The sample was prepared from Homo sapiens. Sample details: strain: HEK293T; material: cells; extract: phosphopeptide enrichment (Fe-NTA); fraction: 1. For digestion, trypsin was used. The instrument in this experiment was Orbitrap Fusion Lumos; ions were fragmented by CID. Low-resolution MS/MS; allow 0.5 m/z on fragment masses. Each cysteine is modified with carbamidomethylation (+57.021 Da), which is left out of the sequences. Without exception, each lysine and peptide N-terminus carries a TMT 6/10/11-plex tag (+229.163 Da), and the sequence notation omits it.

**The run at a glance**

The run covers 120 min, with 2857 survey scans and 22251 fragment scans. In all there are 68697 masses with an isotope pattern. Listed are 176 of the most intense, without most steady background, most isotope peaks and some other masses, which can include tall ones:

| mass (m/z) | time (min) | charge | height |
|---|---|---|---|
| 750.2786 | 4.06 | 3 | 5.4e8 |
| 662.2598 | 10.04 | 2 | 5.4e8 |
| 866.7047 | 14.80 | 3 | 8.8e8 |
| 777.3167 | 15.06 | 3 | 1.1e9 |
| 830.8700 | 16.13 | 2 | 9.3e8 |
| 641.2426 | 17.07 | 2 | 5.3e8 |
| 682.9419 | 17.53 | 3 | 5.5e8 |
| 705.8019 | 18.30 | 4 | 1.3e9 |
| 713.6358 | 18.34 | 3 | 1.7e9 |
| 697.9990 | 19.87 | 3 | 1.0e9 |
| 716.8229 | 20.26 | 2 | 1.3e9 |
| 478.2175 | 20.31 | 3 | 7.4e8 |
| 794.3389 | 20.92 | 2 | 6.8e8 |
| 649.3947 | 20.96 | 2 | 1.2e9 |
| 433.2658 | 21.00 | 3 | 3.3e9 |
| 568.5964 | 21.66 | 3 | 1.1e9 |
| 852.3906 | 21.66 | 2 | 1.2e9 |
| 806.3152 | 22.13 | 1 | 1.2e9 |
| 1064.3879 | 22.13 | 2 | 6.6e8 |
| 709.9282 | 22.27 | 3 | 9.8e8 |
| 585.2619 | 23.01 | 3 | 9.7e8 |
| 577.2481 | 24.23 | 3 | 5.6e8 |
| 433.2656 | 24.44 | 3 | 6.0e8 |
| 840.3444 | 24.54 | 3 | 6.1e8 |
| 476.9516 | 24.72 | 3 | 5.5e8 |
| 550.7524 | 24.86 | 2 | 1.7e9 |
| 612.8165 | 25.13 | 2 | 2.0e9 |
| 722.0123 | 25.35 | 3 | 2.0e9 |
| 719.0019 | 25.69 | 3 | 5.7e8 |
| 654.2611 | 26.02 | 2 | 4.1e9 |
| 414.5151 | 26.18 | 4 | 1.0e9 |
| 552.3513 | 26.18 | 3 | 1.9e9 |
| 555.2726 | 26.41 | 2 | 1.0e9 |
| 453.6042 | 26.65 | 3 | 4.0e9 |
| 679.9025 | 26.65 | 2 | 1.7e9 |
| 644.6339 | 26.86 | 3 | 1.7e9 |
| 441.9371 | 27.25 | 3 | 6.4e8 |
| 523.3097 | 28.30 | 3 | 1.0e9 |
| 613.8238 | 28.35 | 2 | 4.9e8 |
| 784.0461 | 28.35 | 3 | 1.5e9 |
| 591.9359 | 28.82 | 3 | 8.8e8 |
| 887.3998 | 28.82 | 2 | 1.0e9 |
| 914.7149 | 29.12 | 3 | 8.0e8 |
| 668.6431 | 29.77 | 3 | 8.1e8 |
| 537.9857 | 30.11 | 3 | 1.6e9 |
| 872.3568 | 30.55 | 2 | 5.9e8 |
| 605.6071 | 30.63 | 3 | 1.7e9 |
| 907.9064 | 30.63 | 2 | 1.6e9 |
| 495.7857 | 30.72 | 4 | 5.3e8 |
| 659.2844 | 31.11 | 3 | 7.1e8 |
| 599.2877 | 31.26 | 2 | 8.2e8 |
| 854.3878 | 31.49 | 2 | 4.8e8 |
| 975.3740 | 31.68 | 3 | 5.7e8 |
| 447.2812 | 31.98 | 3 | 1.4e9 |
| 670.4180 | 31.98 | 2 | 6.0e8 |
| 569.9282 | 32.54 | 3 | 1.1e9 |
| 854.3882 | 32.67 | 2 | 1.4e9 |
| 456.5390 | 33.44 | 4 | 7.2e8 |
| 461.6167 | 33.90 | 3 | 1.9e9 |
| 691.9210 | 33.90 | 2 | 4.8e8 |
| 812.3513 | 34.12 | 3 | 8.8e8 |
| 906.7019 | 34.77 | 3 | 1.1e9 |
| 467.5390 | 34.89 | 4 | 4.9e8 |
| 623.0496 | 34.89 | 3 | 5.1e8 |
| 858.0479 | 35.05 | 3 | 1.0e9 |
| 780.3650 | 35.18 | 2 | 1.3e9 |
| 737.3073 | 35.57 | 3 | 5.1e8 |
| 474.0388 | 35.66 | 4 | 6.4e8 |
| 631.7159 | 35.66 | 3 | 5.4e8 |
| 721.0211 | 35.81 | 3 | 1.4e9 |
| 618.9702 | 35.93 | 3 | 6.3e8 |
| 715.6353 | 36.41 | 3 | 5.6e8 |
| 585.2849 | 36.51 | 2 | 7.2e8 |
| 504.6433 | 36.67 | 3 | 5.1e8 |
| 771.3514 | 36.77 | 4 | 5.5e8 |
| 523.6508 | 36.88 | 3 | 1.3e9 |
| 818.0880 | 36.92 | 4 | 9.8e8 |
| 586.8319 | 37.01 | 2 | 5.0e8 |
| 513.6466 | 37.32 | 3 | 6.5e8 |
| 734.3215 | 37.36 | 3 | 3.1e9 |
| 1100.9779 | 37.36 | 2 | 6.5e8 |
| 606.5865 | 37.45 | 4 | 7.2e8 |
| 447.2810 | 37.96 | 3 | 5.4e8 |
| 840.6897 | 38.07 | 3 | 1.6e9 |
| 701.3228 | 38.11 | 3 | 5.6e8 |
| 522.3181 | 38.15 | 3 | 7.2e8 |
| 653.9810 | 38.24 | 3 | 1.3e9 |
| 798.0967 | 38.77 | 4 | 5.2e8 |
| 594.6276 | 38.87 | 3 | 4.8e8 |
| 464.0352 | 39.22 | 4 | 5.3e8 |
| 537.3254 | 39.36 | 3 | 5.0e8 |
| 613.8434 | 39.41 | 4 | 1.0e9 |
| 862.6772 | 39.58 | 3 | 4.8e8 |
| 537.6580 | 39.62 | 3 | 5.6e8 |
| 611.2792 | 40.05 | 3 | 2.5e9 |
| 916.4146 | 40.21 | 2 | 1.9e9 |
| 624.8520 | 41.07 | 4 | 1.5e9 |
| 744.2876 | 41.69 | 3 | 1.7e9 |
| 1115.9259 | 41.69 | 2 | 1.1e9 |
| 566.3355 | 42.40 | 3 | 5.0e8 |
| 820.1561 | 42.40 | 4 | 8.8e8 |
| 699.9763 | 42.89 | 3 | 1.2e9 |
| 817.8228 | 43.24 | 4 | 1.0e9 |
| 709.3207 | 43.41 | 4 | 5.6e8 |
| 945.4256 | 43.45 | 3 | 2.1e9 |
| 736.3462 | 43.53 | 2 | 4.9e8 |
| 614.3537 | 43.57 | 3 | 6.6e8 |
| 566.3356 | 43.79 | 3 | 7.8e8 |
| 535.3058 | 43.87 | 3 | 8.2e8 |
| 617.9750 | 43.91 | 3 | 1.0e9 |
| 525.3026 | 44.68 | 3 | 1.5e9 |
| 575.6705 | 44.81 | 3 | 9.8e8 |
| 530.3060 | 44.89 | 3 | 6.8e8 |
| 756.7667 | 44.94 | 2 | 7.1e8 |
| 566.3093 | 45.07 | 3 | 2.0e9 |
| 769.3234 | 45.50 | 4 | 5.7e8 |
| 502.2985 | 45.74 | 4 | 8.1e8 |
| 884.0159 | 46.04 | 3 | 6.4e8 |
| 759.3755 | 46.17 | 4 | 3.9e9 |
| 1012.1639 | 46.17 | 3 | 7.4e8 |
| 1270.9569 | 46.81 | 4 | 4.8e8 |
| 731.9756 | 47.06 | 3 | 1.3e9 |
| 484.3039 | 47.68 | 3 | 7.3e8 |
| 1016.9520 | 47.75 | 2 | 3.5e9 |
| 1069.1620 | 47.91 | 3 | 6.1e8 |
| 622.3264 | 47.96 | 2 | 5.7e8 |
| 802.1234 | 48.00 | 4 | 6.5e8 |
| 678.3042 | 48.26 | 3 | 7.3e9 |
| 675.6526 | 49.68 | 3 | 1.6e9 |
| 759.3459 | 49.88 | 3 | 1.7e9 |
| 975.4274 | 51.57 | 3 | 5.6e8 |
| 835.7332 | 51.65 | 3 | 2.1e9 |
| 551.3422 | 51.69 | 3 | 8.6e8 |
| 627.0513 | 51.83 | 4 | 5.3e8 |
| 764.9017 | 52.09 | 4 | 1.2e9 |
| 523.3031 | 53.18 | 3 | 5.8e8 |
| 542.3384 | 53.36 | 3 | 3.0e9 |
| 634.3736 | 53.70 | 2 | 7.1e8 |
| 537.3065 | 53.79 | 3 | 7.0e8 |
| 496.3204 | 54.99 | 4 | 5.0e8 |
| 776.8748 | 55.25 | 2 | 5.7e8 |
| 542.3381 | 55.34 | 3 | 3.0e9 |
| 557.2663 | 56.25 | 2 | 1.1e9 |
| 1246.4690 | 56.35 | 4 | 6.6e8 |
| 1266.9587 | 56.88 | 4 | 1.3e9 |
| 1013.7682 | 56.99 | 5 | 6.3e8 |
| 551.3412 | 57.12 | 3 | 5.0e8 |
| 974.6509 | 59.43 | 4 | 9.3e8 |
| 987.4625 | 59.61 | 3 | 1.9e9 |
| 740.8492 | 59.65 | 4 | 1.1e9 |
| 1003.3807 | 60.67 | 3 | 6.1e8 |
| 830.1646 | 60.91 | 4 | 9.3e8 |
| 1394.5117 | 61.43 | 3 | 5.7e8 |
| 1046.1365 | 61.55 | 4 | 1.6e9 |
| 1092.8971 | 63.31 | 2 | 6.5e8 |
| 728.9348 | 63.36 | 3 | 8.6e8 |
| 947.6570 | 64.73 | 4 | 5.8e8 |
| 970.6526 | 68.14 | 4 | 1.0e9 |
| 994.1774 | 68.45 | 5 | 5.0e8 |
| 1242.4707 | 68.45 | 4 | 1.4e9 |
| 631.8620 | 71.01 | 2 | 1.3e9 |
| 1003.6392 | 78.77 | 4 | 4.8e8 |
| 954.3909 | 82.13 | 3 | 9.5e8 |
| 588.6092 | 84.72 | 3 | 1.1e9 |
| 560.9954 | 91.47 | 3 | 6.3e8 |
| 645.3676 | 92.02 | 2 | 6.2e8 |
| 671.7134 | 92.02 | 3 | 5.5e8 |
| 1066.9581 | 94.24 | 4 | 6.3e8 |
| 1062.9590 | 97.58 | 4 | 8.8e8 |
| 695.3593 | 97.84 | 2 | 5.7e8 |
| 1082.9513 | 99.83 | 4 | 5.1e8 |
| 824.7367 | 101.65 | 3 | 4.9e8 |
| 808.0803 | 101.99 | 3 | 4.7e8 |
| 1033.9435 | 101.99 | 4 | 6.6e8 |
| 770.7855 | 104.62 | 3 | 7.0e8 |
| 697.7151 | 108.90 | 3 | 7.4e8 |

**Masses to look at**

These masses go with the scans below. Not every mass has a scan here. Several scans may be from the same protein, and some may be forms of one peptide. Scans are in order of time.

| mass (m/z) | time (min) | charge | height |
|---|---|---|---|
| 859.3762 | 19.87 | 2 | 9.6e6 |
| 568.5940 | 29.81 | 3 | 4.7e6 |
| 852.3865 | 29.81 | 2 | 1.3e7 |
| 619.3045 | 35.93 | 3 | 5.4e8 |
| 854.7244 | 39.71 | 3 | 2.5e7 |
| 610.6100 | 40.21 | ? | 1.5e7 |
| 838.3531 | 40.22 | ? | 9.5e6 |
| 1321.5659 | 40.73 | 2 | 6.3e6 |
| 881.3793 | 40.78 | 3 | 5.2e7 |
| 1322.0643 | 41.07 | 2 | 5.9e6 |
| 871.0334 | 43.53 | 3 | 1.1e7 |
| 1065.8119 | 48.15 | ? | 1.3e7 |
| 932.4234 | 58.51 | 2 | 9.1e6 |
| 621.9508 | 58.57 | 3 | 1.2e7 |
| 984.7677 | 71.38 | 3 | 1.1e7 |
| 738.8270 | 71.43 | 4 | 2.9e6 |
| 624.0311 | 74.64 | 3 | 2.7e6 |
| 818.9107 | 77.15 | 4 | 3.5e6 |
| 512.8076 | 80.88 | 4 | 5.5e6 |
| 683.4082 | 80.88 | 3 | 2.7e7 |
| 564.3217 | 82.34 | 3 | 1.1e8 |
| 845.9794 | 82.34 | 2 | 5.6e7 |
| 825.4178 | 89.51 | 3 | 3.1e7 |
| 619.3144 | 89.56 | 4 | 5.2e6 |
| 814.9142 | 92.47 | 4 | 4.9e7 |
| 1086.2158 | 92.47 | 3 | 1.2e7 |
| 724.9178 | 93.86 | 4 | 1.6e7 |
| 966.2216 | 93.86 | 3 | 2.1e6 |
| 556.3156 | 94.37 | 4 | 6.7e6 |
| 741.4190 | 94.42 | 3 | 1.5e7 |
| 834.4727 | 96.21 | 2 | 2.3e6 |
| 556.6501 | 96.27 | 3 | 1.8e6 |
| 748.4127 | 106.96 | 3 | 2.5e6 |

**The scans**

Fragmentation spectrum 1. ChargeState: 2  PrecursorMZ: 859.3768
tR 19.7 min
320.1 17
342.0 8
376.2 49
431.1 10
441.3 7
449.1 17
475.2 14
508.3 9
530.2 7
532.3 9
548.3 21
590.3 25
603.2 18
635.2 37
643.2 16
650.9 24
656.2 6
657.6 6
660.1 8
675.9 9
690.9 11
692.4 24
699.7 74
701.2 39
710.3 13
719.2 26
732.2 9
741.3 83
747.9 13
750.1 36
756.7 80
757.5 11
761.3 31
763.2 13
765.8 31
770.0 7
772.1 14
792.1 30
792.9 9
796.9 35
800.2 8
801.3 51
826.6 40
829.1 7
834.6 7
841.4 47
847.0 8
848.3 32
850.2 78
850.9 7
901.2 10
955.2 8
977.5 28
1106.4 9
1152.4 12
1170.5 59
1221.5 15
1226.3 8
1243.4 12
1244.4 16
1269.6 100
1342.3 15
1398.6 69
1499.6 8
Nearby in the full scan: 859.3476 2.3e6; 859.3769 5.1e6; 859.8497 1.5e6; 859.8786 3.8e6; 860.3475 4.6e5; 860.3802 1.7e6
Matched peaks: 320.1 is y3 +TEA | 449.1 is y4 +E | 548.3 is y5 +V | 763.2 is y7 +SQ | 532.3 is b3 +SNT | 603.2 is b4 +A | 660.1 is b5 +G | 955.2 is b7 +S[Phospho]Q | 1170.5 is b9 +SQ | 1269.6 is b10 +V | 1398.6 is b11 +E | 1499.6 is b12 +T | 530.2 is y5-H2O | 643.2 is b5-NH3 | 1152.4 is b9-H2O | 431.1 is b2 or y4-H2O | 850.2 is parent-H2O 2+
Best hit: SNTAGS[Phospho]QSQVETEA
Estimated confidence: 95%
Also possible: none found
Protein: Peptidyl-prolyl cis-trans isomerase FKBP4 (FKBP4, Q02790)

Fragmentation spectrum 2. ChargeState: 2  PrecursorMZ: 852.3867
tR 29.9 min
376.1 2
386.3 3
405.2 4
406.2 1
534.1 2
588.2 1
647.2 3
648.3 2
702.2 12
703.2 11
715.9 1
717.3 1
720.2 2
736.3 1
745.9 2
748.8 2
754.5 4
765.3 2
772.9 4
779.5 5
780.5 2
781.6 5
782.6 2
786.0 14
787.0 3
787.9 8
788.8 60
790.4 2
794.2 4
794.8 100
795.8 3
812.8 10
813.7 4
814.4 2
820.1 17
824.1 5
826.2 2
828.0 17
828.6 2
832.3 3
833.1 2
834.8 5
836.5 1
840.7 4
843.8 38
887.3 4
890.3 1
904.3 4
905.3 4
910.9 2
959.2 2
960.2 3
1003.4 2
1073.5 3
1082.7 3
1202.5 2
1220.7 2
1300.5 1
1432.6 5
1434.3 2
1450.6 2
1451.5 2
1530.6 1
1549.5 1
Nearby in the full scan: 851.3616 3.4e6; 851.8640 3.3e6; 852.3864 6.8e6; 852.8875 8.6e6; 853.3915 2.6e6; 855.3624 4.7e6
Matched peaks: 405.2 is y3 +TER | 534.1 is y4 +E | 647.2 is y5 +L | 814.4 is y6 +S[Phospho] | 386.3 is b2 +GV | 702.2 is b5 +SND | 904.3 is y8-H3PO4 | 843.8 is parent-H2O 2+ | 406.2 is y3 13C | 648.3 is y5 13C
Best hit: GVSNDTSS[Phospho]LETER
Estimated confidence: 90%
Also possible: none found
Protein: Histone-lysine N-methyltransferase EHMT2 (EHMT2, Q96KQ7)

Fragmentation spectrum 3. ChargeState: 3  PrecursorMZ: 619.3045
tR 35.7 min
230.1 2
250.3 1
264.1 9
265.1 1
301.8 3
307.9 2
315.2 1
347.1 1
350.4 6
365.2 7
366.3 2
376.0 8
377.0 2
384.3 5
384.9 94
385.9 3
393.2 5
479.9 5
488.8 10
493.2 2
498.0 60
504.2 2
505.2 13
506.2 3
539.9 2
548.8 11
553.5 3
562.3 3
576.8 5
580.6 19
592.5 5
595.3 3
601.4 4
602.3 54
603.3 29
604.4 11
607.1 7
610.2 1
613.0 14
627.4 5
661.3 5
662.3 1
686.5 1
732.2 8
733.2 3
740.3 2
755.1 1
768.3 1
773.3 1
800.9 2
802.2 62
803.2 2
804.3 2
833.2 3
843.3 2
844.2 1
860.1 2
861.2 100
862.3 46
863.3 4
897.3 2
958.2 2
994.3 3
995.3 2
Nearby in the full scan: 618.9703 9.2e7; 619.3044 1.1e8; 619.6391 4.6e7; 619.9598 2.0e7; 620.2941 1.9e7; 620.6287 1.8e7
Matched peaks: 376.0 is y1 +K | 602.3 is y3 +LI | 384.9 is b3 2+ +Y[Phospho]ES[Phospho] | 897.3 is b4 +Q | 377.0 is y1 13C
Best hit: Y[Phospho]ES[Phospho]QIEDLIK
Estimated confidence: 35%
Also possible: none found
Protein: E3 SUMO-protein ligase KIAA1586 (KIAA1586, Q9HCI6), if the peptide is right

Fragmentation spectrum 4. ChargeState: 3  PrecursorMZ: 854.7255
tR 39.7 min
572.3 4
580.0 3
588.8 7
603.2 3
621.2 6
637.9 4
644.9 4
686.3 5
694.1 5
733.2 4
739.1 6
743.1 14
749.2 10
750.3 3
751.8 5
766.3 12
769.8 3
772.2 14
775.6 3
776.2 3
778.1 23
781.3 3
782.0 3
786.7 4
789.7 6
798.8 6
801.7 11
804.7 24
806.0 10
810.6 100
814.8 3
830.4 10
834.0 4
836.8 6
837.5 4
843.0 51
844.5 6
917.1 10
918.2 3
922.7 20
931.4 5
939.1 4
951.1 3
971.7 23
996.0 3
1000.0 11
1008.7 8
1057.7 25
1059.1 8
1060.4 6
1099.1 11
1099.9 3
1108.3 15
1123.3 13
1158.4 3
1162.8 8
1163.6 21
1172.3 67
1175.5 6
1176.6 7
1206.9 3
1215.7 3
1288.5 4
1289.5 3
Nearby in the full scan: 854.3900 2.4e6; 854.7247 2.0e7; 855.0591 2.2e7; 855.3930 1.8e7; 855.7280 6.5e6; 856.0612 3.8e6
Matched peaks: 621.2 is y6 | 917.1 is y8 +S[Phospho]E | 637.9 is y9 2+ +K | 939.1 is y15 2+ | 996.0 is y16 2+ +N | 572.3 is b3 +NEV | 686.3 is b4 +N | 844.5 is b6 +GT | 931.4 is b7 +S | 1175.5 is b9 +ED | 1288.5 is b10 +I | 971.7 is b13 2+ +KS[Phospho]E | 1000.0 is b14 2+ +G | 1057.7 is b15 2+ +D | 1108.3 is b16 2+ +T | 1172.3 is b17 2+ +Q | 1215.7 is b18 2+ +S | 1176.6 is y9-H3PO4 | 922.7 is b13-H3PO4 2+ | 951.1 is b14-H3PO4 2+ | 1008.7 is b15-H3PO4 2+ | 1059.1 is b16-H3PO4 2+ | 1099.1 is b16-H2O 2+ | 1123.3 is b17-H3PO4 2+ | 918.2 is y8 13C | 1289.5 is b10 13C
Best hit: NEVNGTSEDIKS[Phospho]EGDTQSN
Estimated confidence: 99%
Also possible: none found
Protein: Luc7-like protein 3 (LUC7L3, O95232)

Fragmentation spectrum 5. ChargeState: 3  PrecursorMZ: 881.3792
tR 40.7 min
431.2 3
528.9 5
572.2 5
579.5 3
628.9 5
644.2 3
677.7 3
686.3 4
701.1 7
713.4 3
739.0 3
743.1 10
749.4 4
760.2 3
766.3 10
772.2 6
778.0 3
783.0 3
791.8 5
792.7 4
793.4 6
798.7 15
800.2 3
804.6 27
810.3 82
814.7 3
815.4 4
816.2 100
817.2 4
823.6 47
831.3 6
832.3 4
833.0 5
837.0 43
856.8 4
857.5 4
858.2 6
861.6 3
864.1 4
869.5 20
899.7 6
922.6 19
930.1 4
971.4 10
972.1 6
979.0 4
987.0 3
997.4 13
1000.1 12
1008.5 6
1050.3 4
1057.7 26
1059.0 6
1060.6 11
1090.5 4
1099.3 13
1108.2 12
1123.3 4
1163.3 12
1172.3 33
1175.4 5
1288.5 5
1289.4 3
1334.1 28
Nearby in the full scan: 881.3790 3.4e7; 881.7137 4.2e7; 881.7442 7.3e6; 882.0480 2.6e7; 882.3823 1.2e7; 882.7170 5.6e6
Compared with scan 4, this peptide measures about 79.96 Da heavier. Shared peaks include scan 4's b3, b4, b13 2+, b14 2+, b15 2+, b16 2+ and b17 2+. Shifted by that mass, divided by the ion's charge: that scan's y6 to 701.1, y8 to 997.4, y15 2+ to 979.0.
Matched peaks: 644.2 is y5 | 701.1 is y6 +G | 997.4 is y8 +S[Phospho]E | 791.8 is y11 2+ +DIK | 979.0 is y15 2+ | 572.2 is b3 +NEV | 686.3 is b4 +N | 1060.6 is b8 | 823.6 is b11 2+ +DIK | 971.4 is b13 2+ +S[Phospho]E | 1000.1 is b14 2+ +G | 1057.7 is b15 2+ +D | 1108.2 is b16 2+ +T | 1172.3 is b17 2+ +Q | 431.2 is y4-H3PO4 | 628.9 is y9-H3PO4 2+ | 930.1 is y15-H3PO4 2+ | 987.0 is y16-H3PO4 2+ | 858.2 is b12-H3PO4 2+ | 922.6 is b13-H3PO4 2+ | 1008.5 is b15-H3PO4 2+ | 1059.0 is b16-H3PO4 2+ | 1099.3 is b16-H2O 2+ | 1123.3 is b17-H3PO4 2+ | 1163.3 is b17-H2O 2+ | 743.1 is y11-H3PO4 2+ or b5
Best hit: NEVNGTSEDIKS[Phospho]EGDTQS[Phospho]N
Estimated confidence: 95%
Also possible: none found
Protein: Luc7-like protein 3 (LUC7L3, O95232)

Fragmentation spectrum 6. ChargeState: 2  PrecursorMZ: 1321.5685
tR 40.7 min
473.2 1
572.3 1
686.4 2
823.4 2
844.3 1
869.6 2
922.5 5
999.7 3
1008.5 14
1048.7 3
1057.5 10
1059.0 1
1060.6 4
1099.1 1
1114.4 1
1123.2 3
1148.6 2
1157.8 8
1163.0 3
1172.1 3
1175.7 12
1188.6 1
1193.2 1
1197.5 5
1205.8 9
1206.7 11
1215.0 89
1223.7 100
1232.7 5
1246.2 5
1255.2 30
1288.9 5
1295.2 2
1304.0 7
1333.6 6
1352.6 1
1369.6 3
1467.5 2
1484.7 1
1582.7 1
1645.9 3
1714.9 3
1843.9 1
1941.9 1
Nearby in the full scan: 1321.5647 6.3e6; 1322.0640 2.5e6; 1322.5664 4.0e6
Same neutral mass as scan 5, in a different charge state and at about the same time. Recurring here: that scan's b4, b8, b15 2+ and b17 2+.
Matched peaks: 686.4 is b4 | 1060.6 is b8 | 1175.7 is b9 +D | 1288.9 is b10 +I | 1645.9 is b11 +K | 1057.5 is b15 2+ | 1172.1 is b17 2+ +TQ | 1369.6 is y10-H3PO4 | 1484.7 is y11-H3PO4 | 1157.8 is b9-H2O | 1714.9 is b12-H3PO4 | 1843.9 is b13-H3PO4 | 922.5 is b13-H3PO4 2+ | 1008.5 is b15-H3PO4 2+ | 1048.7 is b15-H2O 2+ | 1123.2 is b17-H3PO4 2+ | 1206.7 is b18-H3PO4 2+
Best hit: NEVNGTSEDIKS[Phospho]EGDTQS[Phospho]N
Estimated confidence: 75%
Also possible: NEVNGTSEDIKS[Phospho]EGDT[Phospho]QSN (prob. 25%)
Too few site-determining ions to place the modification firmly.
Protein: Luc7-like protein 3 (LUC7L3, O95232)

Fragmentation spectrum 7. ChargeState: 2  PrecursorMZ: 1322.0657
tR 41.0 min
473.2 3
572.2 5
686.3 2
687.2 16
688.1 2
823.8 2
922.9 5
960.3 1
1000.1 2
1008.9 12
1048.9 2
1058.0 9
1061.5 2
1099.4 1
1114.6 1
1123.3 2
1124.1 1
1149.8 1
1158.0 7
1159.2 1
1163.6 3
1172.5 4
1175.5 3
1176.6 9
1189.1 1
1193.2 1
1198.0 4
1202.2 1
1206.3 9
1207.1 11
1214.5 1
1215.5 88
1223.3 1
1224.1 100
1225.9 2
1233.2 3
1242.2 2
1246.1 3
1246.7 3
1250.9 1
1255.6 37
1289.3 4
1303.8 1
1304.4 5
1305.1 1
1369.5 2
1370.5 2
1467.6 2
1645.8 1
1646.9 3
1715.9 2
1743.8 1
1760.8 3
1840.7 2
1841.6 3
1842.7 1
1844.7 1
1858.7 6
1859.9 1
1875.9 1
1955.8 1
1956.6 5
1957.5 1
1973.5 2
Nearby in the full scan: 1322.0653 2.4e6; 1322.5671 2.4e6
Matched peaks: 1956.6 is y15 | 473.2 is b2 +NE | 572.2 is b3 +V | 687.2 is b4 +N[Deamidated] | 1061.5 is b8 | 1176.6 is b9 +D | 1289.3 is b10 +I | 1646.9 is b11 +K | 1058.0 is b15 2+ | 1369.5 is y10-H3PO4 | 1858.7 is y15-H3PO4 | 1715.9 is b12-H3PO4 | 922.9 is b13-H3PO4 2+ | 1008.9 is b15-H3PO4 2+ | 1163.6 is b17-H3PO4 2+ | 1207.1 is b18-H3PO4 2+ | 688.1 is b4 13C | 1370.5 is y10-H3PO4 13C | 1957.5 is y15 13C
Best hit: NEVN[Deamidated]GTSEDIKS[Phospho]EGDT[Phospho]QSN
Estimated confidence: 90%
Also possible: none found
Protein: Luc7-like protein 3 (LUC7L3, O95232)

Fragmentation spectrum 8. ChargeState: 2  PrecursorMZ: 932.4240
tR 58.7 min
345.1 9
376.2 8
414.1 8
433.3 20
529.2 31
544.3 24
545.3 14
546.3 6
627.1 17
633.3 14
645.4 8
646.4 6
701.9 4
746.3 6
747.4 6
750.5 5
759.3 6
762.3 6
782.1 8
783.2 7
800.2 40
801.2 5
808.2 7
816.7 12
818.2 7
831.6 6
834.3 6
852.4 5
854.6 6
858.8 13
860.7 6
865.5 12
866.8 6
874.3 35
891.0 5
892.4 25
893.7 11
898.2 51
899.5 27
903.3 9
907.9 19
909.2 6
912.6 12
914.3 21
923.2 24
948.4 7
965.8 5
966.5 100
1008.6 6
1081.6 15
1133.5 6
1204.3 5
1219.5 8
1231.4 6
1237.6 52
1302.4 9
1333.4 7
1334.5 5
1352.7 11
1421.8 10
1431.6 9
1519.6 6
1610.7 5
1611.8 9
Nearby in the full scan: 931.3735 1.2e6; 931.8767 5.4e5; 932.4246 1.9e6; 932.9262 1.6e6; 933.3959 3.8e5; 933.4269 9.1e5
Matched peaks: 376.2 is y1 +K | 433.3 is y2 +G | 633.3 is y4 +AE | 762.3 is y5 +E | 966.5 is y7 +GF | 1081.6 is y8 +D | 1237.6 is y10 +GV | 1352.7 is y11 +D | 1519.6 is y12 +S[Phospho] | 345.1 is b1 +D | 627.1 is b3 +S[Phospho]D | 898.2 is b6 +GVD | 1231.4 is b9 +GFE | 1431.6 is b11 +AE | 544.3 is y3-H2O | 892.4 is y6-NH3 | 1219.5 is y10-H2O | 1421.8 is y12-H3PO4 | 414.1 is b2-H3PO4 | 529.2 is b3-H3PO4 | 1133.5 is b9-H3PO4 | 1333.4 is b11-H3PO4 | 923.2 is parent-H2O 2+ | 1334.5 is b11-H3PO4 13C
Best hit: DS[Phospho]DGVDGFEAEGK
Estimated confidence: 99%
Also possible: none found
Protein: Zinc finger RNA-binding protein (ZFR, Q96KR1)

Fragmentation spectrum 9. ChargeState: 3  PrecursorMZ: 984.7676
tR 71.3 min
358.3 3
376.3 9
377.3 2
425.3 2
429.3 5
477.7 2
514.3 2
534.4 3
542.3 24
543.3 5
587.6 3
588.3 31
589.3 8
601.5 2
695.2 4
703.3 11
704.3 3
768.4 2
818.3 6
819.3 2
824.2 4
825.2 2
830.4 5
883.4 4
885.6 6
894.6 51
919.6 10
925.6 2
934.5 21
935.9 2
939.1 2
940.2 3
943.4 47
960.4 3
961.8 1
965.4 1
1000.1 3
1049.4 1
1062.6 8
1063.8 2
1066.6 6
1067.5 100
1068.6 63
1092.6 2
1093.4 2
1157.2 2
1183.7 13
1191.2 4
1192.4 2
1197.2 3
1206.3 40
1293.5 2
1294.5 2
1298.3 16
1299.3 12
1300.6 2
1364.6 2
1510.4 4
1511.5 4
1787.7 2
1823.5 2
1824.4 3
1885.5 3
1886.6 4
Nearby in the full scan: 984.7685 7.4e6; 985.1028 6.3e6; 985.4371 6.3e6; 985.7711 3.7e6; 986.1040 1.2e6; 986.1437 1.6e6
Matched peaks: 376.3 is y1 +K | 588.3 is y3 +PD | 703.3 is y4 +D | 818.3 is y5 +D | 1062.6 is y7 +DE | 830.4 is y12 2+ | 1885.5 is y14 +PE | 943.4 is y14 2+ | 1000.1 is y15 2+ +I | 1206.3 is y19 2+ | 1298.3 is y21 2+ +AI | 429.3 is b2 +QA | 542.3 is b3 +I | 768.4 is b5 +PE | 883.4 is b6 +D | 1067.5 is b8 +AI | 1293.5 is b10 +PE | 824.2 is b13 2+ +ES[Phospho]G | 1787.7 is y14-H3PO4 | 934.5 is y14-H2O 2+ | 894.6 is y13 2+ or y14-H3PO4 2+ | 377.3 is y1 13C | 543.3 is b3 13C | 589.3 is y3 13C | 704.3 is y4 13C | 819.3 is y5 13C | 1063.8 is y7 13C | 1068.6 is b8 13C | 1294.5 is b10 13C | 1886.6 is y14 13C
Best hit: QAIPEDAIPEES[Phospho]GDEDEDDPDK
Estimated confidence: 99%
Also possible: none found
Protein: Histone deacetylase 1 (HDAC1, Q13547)

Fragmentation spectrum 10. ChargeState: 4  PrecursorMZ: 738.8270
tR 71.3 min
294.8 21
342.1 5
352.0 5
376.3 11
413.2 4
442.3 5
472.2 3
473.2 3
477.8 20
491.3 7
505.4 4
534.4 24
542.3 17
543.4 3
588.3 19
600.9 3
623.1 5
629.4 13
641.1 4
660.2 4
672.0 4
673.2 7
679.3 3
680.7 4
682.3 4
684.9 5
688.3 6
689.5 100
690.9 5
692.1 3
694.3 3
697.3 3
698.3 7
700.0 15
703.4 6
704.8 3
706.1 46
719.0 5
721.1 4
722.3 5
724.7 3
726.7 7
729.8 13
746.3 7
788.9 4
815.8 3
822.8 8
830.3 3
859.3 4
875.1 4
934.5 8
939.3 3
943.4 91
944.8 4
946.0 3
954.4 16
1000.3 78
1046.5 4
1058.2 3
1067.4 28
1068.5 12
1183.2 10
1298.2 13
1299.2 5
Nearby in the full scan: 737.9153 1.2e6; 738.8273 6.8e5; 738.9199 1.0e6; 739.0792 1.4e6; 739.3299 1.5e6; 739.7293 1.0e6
Same neutral mass as scan 9, in a different charge state and at about the same time. Recurring here: scan 9's b8, y1, y3, y4, y12 2+, y14 2+, y15 2+ and y21 2+.
Matched peaks: 376.3 is y1 +K | 491.3 is y2 +D | 588.3 is y3 +P | 294.8 is y3 2+ | 703.4 is y4 +D | 682.3 is y10 2+ | 830.3 is y12 2+ +ES[Phospho] | 943.4 is y14 2+ +PE | 1000.3 is y15 2+ +I | 1298.2 is y21 2+ | 542.3 is b3 +QAI | 954.4 is b7 | 477.8 is b7 2+ | 1067.4 is b8 +I | 534.4 is b8 2+ | 1183.2 is b19 2+ | 934.5 is y14-H2O 2+ | 746.3 is b12-H3PO4 2+ | 543.4 is b3 13C | 1068.5 is b8 13C
Best hit: QAIPEDAIPEES[Phospho]GDEDEDDPDK
Estimated confidence: 90%
Also possible: none found
Protein: Histone deacetylase 1 (HDAC1, Q13547)

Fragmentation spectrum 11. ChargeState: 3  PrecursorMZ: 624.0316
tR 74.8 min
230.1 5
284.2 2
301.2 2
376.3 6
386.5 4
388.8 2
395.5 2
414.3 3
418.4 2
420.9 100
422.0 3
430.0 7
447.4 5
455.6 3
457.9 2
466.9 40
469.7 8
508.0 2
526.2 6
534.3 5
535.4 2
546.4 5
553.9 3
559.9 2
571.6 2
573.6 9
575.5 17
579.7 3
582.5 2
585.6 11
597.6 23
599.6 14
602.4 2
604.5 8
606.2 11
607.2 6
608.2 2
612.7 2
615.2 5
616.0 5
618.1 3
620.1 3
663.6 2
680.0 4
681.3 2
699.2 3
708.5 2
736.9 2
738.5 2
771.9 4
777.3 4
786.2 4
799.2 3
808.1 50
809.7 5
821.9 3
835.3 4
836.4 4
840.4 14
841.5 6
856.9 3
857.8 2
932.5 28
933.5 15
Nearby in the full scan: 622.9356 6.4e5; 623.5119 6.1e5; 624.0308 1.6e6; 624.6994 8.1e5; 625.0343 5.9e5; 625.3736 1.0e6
Matched peaks: 376.3 is y1 +K | 447.4 is y2 +A | 534.3 is y3 +S | 738.5 is y5 +GF | 418.4 is y6 2+ +P | 932.5 is y7 +P | 466.9 is y7 2+ | 414.3 is b2 +AI | 680.0 is y9-H3PO4 2+ | 840.4 is b4-H3PO4 | 420.9 is b4-H3PO4 2+ | 546.4 is b7-H3PO4 2+ | 620.1 is b8-H3PO4 2+ | 663.6 is b9-H3PO4 2+ | 699.2 is b10-H3PO4 2+ | 469.7 is b4 2+ or b5-H3PO4 2+ | 535.4 is y3 13C | 841.5 is b4-H3PO4 13C | 933.5 is y7 13C
Best hit: AIKS[Phospho]PPGFSAK
Estimated confidence: 99%
Also possible: none found
Protein: Protein Wiz (WIZ, O95785)

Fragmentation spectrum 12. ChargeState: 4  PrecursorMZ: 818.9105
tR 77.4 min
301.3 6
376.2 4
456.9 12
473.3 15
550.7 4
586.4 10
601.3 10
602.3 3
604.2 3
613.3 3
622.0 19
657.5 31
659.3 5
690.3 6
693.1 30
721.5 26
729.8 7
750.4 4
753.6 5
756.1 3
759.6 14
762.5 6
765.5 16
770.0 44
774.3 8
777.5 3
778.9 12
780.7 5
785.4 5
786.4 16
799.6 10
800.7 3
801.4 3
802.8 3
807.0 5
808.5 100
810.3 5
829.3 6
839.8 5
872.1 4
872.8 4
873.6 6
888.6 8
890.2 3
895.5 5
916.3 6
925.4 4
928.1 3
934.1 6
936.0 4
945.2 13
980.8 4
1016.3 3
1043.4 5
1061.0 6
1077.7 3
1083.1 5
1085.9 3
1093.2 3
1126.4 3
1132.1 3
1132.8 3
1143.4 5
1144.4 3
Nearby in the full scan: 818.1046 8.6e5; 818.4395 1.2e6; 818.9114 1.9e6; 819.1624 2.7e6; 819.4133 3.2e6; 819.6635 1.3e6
Matched peaks: 376.2 is y1 +K | 473.3 is y2 +P | 601.3 is y3 +Q | 808.5 is y13 2+ | 916.3 is y15 2+ +SE | 945.2 is y16 2+ +G | 690.3 is b4 | 1043.4 is b8 | 586.4 is b10 2+ +GA | 622.0 is b11 2+ +A | 657.5 is b12 2+ +A | 693.1 is b13 2+ +A | 721.5 is b14 2+ +G | 759.6 is y13-H3PO4 2+ or y12 2+ | 602.3 is y3 13C
Best hit: LLSM[Oxidation]PGAQGAAAAGSEPPPATTS[Phospho]PEGQPK
Estimated confidence: 75%
Also possible: LLSM[Oxidation]PGAQGAAAAGSEPPPATT[Phospho]SPEGQPK (prob. 10%)
Too few site-determining ions to place the modification firmly.
Protein: Histone-lysine N-methyltransferase EHMT2 (EHMT2, Q96KQ7)

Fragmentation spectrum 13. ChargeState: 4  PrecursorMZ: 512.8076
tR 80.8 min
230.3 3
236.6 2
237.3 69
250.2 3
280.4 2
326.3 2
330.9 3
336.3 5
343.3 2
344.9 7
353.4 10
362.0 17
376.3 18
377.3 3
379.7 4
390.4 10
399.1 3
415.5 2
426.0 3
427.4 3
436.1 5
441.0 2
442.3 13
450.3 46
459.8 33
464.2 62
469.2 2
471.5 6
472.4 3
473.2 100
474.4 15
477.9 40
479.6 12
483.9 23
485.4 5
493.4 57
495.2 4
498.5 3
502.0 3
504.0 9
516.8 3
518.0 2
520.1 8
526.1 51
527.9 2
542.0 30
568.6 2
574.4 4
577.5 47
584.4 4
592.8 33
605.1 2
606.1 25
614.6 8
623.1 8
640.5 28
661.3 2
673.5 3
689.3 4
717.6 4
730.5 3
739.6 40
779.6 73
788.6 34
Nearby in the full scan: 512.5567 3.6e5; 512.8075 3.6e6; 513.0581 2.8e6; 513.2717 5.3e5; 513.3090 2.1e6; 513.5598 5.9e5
Matched peaks: 376.3 is y1 +K | 473.2 is y2 +P | 237.3 is y2 2+ | 574.4 is y3 +T | 483.9 is y7 2+ | 542.0 is b6 2+ | 577.5 is b7 2+ +A | 606.1 is b8 2+ +G | 788.6 is b11 2+ +S[Phospho]PT | 640.5 is b9-H3PO4 2+ | 739.6 is b11-H3PO4 2+ | 779.6 is b11-H2O 2+ | 377.3 is y1 13C | 474.4 is y2 13C
Best hit: KTPLALAGS[Phospho]PTPK
Estimated confidence: 99%
Also possible: none found
Protein: Protein Wiz (WIZ, O95785)

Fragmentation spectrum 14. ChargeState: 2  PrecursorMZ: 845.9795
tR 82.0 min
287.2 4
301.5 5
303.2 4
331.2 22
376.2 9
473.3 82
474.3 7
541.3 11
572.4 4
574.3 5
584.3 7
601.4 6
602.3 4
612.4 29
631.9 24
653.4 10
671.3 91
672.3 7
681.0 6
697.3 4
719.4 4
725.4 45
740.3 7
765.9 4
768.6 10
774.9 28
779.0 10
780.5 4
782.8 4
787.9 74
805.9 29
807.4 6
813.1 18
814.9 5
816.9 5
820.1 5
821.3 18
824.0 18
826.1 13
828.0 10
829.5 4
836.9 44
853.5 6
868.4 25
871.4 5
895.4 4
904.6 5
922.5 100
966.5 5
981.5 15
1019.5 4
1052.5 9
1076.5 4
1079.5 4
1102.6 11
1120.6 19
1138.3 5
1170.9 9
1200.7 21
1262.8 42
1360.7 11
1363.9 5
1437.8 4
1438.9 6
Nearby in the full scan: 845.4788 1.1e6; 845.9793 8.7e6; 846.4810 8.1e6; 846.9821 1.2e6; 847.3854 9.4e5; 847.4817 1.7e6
Compared with scan 13, the neutral mass is about 357.26 Da lighter. The peaks in common include that scan's y1, y2 and y3.
Matched peaks: 376.2 is y1 +K | 473.3 is y2 +P | 574.3 is y3 +T | 671.3 is y4 +P | 895.4 is y6 +GS[Phospho] | 966.5 is y7 +A | 1079.5 is y8 +L | 1360.7 is y11 +PLA | 681.0 is y11 2+ | 331.2 is b1 +T | 541.3 is b3 +PL | 612.4 is b4 +A | 725.4 is b5 +L | 853.5 is b7 +AG | 653.4 is y4-H2O | 740.3 is y5-H3PO4 | 821.3 is y5-NH3 | 868.4 is y7-H3PO4 | 981.5 is y8-H3PO4 | 1052.5 is y9-H3PO4 | 1262.8 is y11-H3PO4 | 631.9 is y11-H3PO4 2+ | 922.5 is b8-H3PO4 | 1019.5 is b9-H3PO4 | 1120.6 is b10-H3PO4 | 1200.7 is b10-H2O | 303.2 is a1 | 584.3 is a4 | 836.9 is parent-H2O 2+ | 474.3 is y2 13C | 672.3 is y4 13C
Best hit: TPLALAGS[Phospho]PTPK
Estimated confidence: 99%
Also possible: none found
Protein: Protein Wiz (WIZ, O95785)

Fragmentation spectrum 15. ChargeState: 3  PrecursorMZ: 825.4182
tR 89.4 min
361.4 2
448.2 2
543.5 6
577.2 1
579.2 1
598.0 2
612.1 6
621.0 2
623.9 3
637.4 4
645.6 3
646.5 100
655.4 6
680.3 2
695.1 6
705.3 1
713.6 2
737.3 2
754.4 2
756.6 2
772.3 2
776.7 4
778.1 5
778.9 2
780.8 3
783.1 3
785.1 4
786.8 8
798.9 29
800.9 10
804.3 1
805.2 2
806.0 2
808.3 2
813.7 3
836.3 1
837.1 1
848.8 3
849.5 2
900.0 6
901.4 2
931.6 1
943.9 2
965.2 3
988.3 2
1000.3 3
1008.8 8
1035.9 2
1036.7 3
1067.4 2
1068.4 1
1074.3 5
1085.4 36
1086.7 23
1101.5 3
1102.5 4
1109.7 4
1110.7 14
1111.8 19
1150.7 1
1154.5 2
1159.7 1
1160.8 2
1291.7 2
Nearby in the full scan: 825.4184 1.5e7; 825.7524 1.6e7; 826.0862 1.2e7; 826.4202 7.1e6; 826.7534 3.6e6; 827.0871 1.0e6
Matched peaks: 988.3 is y9 | 543.5 is y10 2+ +P | 361.4 is b1 +M | 680.3 is b4 +SMT | 737.3 is b5 +G | 612.1 is b8 2+ +AGK | 785.1 is y13-H3PO4 2+ | 965.2 is y17-H3PO4 2+ | 1008.8 is y18-H3PO4 2+ | 1291.7 is b9-H3PO4 | 646.5 is b9-H3PO4 2+ | 695.1 is b10-H3PO4 2+ | 786.8 is b12-H3PO4 2+ | 1101.5 is b18-H3PO4 2+ | 1085.4 is y10 or b17 2+
Best hit: MSMTGAGKS[Phospho]PPSVQSLAMR
Estimated confidence: 98%
Also possible: none found
Protein: Histone-lysine N-methyltransferase EHMT2 (EHMT2, Q96KQ7)

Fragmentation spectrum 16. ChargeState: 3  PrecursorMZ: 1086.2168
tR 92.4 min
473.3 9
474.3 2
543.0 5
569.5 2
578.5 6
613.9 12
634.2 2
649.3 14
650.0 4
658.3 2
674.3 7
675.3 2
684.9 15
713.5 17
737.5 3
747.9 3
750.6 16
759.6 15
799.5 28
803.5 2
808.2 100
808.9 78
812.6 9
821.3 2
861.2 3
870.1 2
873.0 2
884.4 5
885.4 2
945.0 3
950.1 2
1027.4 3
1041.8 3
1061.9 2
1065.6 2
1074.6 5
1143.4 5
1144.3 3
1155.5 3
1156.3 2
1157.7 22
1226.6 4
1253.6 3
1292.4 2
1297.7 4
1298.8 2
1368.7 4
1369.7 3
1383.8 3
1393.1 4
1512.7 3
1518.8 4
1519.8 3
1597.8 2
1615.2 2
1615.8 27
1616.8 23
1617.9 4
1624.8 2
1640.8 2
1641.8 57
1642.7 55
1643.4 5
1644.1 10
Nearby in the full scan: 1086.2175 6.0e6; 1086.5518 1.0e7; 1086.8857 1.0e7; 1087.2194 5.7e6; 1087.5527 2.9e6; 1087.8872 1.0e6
Matched peaks: 473.3 is y2 +PK | 658.3 is y4 +GQ | 884.4 is y6 +PE | 1253.6 is y9 +TTS[Phospho] | 1518.8 is y12 +PPA | 1615.8 is y13 +P | 808.2 is y13 2+ | 873.0 is y14 2+ +E | 945.0 is y16 2+ +GS | 1292.4 is y25 2+ | 674.3 is b4 | 1027.4 is b8 | 1297.7 is b12 | 649.3 is b12 2+ | 1368.7 is b13 +A | 684.9 is b13 2+ | 713.5 is b14 2+ +G | 1512.7 is b15 +S | 1641.8 is b16 +E | 821.3 is b16 2+ | 870.1 is b17 2+ +P | 747.9 is b15-H2O 2+ | 812.6 is b16-H2O 2+ | 1383.8 is b27-H2O 2+ | 613.9 is y10-H3PO4 2+ or b11 2+ | 759.6 is y13-H3PO4 2+ or y12 2+ | 474.3 is y2 13C | 675.3 is b4 13C | 885.4 is y6 13C | 1298.8 is b12 13C | 1369.7 is b13 13C | 1519.8 is y12 13C | 1616.8 is y13 13C | 1642.7 is b16 13C
Best hit: LLSMPGAQGAAAAGSEPPPATTS[Phospho]PEGQPK
Estimated confidence: 65%
Also possible: LLSMPGAQGAAAAGSEPPPAT[Phospho]TSPEGQPK (prob. 15%); LLSMPGAQGAAAAGSEPPPATT[Phospho]SPEGQPK (prob. 15%)
Too few site-determining ions to place the modification firmly.
Protein: Histone-lysine N-methyltransferase EHMT2 (EHMT2, Q96KQ7)

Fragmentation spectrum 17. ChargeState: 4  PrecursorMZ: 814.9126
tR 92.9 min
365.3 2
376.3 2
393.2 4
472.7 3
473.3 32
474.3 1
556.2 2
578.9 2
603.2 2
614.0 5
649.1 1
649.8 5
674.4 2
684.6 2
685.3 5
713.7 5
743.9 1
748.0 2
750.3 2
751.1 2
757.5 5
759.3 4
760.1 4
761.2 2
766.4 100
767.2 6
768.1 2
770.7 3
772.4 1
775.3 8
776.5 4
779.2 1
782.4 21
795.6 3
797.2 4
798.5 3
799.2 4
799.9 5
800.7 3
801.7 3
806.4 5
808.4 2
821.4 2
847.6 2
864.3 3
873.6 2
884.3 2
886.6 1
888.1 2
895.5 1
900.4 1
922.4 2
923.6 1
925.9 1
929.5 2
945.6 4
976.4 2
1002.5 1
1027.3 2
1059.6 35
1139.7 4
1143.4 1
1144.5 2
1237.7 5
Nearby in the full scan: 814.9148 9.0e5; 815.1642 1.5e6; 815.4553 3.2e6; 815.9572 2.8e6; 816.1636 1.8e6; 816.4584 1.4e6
Matched peaks: 376.3 is y1 +K | 473.3 is y2 +P | 808.4 is y13 2+ | 474.3 is y2 13C
Best hit: LLSMPGAQGAAAAGSEPPPATTS[Phospho]PEGQPK
Estimated confidence: 65%
Also possible: LLSMPGAQGAAAAGSEPPPATT[Phospho]SPEGQPK (prob. 10%); LLSMPGAQGAAAAGSEPPPAT[Phospho]TSPEGQPK (prob. 10%)
Too few site-determining ions to place the modification firmly.
Protein: Histone-lysine N-methyltransferase EHMT2 (EHMT2, Q96KQ7)

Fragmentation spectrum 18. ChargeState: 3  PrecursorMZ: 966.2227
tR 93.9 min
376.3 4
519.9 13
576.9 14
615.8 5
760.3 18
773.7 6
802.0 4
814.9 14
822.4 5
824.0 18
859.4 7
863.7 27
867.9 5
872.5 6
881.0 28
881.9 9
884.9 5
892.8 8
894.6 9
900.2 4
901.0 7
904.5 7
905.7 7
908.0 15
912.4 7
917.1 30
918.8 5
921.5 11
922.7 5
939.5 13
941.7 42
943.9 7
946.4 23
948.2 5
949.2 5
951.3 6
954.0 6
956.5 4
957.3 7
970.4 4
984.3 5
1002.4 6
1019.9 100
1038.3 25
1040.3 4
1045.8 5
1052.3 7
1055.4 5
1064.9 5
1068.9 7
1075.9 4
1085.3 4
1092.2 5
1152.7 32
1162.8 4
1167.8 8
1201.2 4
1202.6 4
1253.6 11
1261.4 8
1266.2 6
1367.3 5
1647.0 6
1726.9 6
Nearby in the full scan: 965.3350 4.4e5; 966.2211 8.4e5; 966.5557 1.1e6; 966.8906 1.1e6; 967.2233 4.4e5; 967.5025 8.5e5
Matched peaks: 376.3 is y1 +K | 760.3 is y5 | 859.4 is y6 +V | 1055.4 is y8 +PV | 1152.7 is y9 +P | 576.9 is y9 2+ | 1253.6 is y10 +T | 881.0 is y15 2+ | 921.5 is b12 2+ | 1261.4 is b19 2+ | 519.9 is b5-H3PO4 2+ | 773.7 is b10-H3PO4 2+ | 1726.9 is b11-H2O | 912.4 is b12-H2O 2+ | 824.0 is b11-H3PO4 2+ or y14-NH3 2+ | 941.7 is a4 or y7-NH3 | 1019.9 is b14 2+ or b15-H3PO4 2+
Best hit: KRPES[Phospho]PPSILTPPVVPTADK
Estimated confidence: 99%
Also possible: none found
Protein: Protein AF-17 (MLLT6, P55198)

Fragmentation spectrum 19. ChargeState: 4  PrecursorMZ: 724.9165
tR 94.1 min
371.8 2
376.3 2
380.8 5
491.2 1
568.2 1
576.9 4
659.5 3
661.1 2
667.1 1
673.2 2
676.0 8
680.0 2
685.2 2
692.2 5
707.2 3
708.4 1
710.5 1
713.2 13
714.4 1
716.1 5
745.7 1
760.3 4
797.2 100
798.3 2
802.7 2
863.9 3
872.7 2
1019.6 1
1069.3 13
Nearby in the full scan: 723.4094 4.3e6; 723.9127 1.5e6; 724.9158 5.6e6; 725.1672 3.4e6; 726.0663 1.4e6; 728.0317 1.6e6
The same neutral mass as scan 18, in a different charge state and at about the same time. The peaks in common include scan 18's y1, y5 and y9 2+.
Matched peaks: 376.3 is y1 +K | 760.3 is y5 | 380.8 is y5 2+ | 576.9 is y9 2+ | 713.2 is b15 3+ or b16-H3PO4 3+ | 797.2 is b18-H2O 3+ or b18-NH3 3+
Best hit: KRPES[Phospho]PPSILTPPVVPTADK
Estimated confidence: 55%
Also possible: KRPESPPSILT[Phospho]PPVVPTADK (prob. 25%); KRPESPPS[Phospho]ILTPPVVPTADK (prob. 5%)
Too few site-determining ions to place the modification firmly.
Protein: Protein AF-17 (MLLT6, P55198)

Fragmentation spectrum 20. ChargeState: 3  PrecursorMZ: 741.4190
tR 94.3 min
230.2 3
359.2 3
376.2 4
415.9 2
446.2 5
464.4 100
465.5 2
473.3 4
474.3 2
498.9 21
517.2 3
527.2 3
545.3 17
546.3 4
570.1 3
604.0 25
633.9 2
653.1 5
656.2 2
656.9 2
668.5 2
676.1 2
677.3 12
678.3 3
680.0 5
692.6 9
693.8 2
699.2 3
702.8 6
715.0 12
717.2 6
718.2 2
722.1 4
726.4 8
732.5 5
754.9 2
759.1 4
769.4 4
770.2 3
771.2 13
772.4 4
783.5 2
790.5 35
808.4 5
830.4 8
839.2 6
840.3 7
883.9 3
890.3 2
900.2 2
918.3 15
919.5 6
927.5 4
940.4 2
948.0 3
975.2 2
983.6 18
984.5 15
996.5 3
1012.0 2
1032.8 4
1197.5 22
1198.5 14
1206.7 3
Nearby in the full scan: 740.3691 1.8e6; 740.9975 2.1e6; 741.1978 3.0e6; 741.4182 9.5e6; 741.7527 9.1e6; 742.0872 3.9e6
Matched peaks: 376.2 is y1 +K | 927.5 is y4 +PPK | 464.4 is y4 2+ | 726.4 is y8 2+ | 446.2 is b2 +ES | 545.3 is b3 +V | 771.2 is b5 +PE | 918.3 is b6 +F | 996.5 is y5-H3PO4 | 1206.7 is y7-H3PO4 | 677.3 is y8-H3PO4 2+ | 1197.5 is b9-H3PO4 | 517.2 is a3 | 498.9 is y5-H3PO4 2+ or b7-H2O 2+ | 604.0 is y7-H3PO4 2+ or y6 2+ | 790.5 is y10-H3PO4 2+ or y9 2+ | 546.3 is b3 13C | 772.4 is b5 13C | 1198.5 is b9-H3PO4 13C
Best hit: ESVPEFPLS[Phospho]PPKK
Estimated confidence: 99%
Also possible: none found
Protein: Stathmin (STMN1, P16949)

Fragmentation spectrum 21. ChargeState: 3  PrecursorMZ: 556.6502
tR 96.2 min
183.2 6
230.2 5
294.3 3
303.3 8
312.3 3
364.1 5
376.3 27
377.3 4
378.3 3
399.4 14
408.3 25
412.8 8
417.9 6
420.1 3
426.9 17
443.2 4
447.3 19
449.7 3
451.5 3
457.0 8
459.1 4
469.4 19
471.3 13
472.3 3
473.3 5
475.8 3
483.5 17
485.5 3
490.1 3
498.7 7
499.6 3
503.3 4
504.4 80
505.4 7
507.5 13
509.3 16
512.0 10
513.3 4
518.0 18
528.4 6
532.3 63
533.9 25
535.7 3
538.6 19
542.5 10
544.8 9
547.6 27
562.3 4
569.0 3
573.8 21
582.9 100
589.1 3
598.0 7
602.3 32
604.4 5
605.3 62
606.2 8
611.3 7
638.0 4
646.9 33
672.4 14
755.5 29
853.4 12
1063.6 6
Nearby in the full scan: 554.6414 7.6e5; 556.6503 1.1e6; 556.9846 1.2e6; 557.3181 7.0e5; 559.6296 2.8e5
Matched peaks: 376.3 is y1 +K | 447.3 is y2 +A | 504.4 is y3 +G | 605.3 is y4 +T | 303.3 is y4 2+ | 408.3 is y6 2+ +PI | 498.7 is y7 2+ +T[Phospho] | 672.4 is b4 | 853.4 is b5 +T[Phospho] | 475.8 is b6 2+ +P | 1063.6 is b7 +I | 532.3 is b7 2+ | 582.9 is b8 2+ +T | 611.3 is b9 2+ +G | 646.9 is b10 2+ +A | 399.4 is y6-H2O 2+ | 449.7 is y7-H3PO4 2+ | 755.5 is b5-H3PO4 | 426.9 is b6-H3PO4 2+ | 483.5 is b7-H3PO4 2+ | 533.9 is b8-H3PO4 2+ | 573.8 is b8-H2O 2+ | 562.3 is b9-H3PO4 2+ | 602.3 is b9-H2O 2+ | 598.0 is b10-H3PO4 2+ | 638.0 is b10-H2O 2+ | 377.3 is y1 13C | 505.4 is y3 13C | 606.2 is y4 13C
Best hit: ELSLT[Phospho]PITGAK
Estimated confidence: 98%
Also possible: none found
Protein: Protein Wiz (WIZ, O95785)

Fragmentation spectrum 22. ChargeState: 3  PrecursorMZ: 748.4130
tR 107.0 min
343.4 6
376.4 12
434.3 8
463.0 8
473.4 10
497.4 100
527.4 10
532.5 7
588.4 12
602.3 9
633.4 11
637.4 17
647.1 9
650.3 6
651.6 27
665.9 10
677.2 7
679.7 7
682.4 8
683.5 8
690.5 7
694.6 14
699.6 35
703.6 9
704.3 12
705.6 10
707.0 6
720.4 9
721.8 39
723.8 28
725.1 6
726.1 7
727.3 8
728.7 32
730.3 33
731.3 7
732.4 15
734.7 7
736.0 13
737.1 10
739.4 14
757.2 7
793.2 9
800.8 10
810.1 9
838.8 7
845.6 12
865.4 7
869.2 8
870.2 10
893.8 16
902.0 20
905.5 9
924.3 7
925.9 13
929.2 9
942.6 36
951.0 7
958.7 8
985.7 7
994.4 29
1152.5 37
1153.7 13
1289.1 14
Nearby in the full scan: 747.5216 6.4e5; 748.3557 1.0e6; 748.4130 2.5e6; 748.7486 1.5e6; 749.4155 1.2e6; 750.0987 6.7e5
Matched peaks: 633.4 is y5 | 845.6 is y7 +VL | 942.6 is y8 +P | 1152.5 is y10 +PL | 951.0 is y17 2+ | 343.4 is b1 +I | 527.4 is b3 +IA | 434.3 is b6 2+ +PSR | 463.0 is b7 2+ +G | 699.6 is b11 2+ | 902.0 is y17-H3PO4 2+ | 497.4 is b8-H3PO4 2+ | 602.3 is b10-H3PO4 2+ | 757.2 is b13-H3PO4 2+ | 800.8 is b14-H3PO4 2+ | 893.8 is b15-H3PO4 2+ | 929.2 is b16-H3PO4 2+ | 683.5 is a5 | 651.6 is b10 2+ or y11-H2O 2+ | 1153.7 is y10 13C
Best hit: IIAPSRGS[Phospho]PLPVLSWANR
Estimated confidence: 95%
Also possible: none found
Protein: G1/S-specific cyclin-E1 (CCNE1, P24864)

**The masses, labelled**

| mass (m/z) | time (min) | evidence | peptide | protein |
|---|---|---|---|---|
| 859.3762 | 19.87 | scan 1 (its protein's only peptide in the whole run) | SNTAGS[Phospho]QSQVETEA | FKBP4 (rests on one peptide) |
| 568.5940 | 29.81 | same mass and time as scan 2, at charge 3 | GVSNDTSS[Phospho]LETER | EHMT2 |
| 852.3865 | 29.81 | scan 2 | GVSNDTSS[Phospho]LETER | EHMT2 |
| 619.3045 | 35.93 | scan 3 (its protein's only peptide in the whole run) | Y[Phospho]ES[Phospho]QIEDLIK (only a guess) | KIAA1586, if the peptide is right (rests on one peptide) |
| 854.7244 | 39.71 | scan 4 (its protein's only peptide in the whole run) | NEVNGTSEDIKS[Phospho]EGDTQSN | LUC7L3 (rests on one peptide) |
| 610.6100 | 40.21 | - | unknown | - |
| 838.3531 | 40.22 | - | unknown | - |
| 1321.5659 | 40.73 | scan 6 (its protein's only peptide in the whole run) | NEVNGTSEDIKS[Phospho]EGDTQS[Phospho]N (site uncertain) | LUC7L3 (rests on one peptide) |
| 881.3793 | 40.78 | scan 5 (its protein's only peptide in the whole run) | NEVNGTSEDIKS[Phospho]EGDTQS[Phospho]N | LUC7L3 (rests on one peptide) |
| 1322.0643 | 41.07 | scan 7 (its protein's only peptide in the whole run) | NEVN[Deamidated]GTSEDIKS[Phospho]EGDT[Phospho]QSN | LUC7L3 (rests on one peptide) |
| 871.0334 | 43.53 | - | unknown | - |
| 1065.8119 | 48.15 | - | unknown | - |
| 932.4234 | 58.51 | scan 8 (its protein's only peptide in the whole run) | DS[Phospho]DGVDGFEAEGK | ZFR (rests on one peptide) |
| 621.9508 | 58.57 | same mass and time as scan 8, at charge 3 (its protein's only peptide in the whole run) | DS[Phospho]DGVDGFEAEGK | ZFR (rests on one peptide) |
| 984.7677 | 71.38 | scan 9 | QAIPEDAIPEES[Phospho]GDEDEDDPDK | HDAC1 |
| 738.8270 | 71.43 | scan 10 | QAIPEDAIPEES[Phospho]GDEDEDDPDK | HDAC1 |
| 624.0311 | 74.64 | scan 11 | AIKS[Phospho]PPGFSAK | WIZ |
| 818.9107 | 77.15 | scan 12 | LLSM[Oxidation]PGAQGAAAAGSEPPPATTS[Phospho]PEGQPK (site uncertain) | EHMT2 |
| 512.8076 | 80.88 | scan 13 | KTPLALAGS[Phospho]PTPK | WIZ |
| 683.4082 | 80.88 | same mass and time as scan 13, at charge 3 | KTPLALAGS[Phospho]PTPK | WIZ |
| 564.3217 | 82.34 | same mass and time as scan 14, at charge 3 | TPLALAGS[Phospho]PTPK | WIZ |
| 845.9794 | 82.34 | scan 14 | TPLALAGS[Phospho]PTPK | WIZ |
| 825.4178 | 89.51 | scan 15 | MSMTGAGKS[Phospho]PPSVQSLAMR | EHMT2 |
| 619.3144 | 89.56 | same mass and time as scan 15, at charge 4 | MSMTGAGKS[Phospho]PPSVQSLAMR | EHMT2 |
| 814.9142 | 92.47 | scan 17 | LLSMPGAQGAAAAGSEPPPATTS[Phospho]PEGQPK (site uncertain) | EHMT2 |
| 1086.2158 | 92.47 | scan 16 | LLSMPGAQGAAAAGSEPPPATTS[Phospho]PEGQPK (site uncertain) | EHMT2 |
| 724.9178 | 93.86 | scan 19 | KRPES[Phospho]PPSILTPPVVPTADK (site uncertain) | MLLT6 |
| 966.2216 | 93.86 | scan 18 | KRPES[Phospho]PPSILTPPVVPTADK | MLLT6 |
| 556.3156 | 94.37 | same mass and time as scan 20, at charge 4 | ESVPEFPLS[Phospho]PPKK | STMN1 |
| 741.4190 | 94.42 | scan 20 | ESVPEFPLS[Phospho]PPKK | STMN1 |
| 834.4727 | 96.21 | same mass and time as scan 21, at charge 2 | ELSLT[Phospho]PITGAK | WIZ |
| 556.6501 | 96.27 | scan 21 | ELSLT[Phospho]PITGAK | WIZ |
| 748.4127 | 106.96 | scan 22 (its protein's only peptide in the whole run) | IIAPSRGS[Phospho]PLPVLSWANR | CCNE1 (rests on one peptide) |

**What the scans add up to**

- Scans 2, 12, 15, 16 and 17: 3 peptides of Histone-lysine N-methyltransferase EHMT2 (EHMT2, Q96KQ7). These scans cover residues 132-179 and 406-418 of its 1210 residues.
- Scans 11, 13, 14 and 21: 4 peptides of Protein Wiz (WIZ, O95785). These scans cover residues 965-975, 988-1000 and 1333-1343 of its 1651 residues.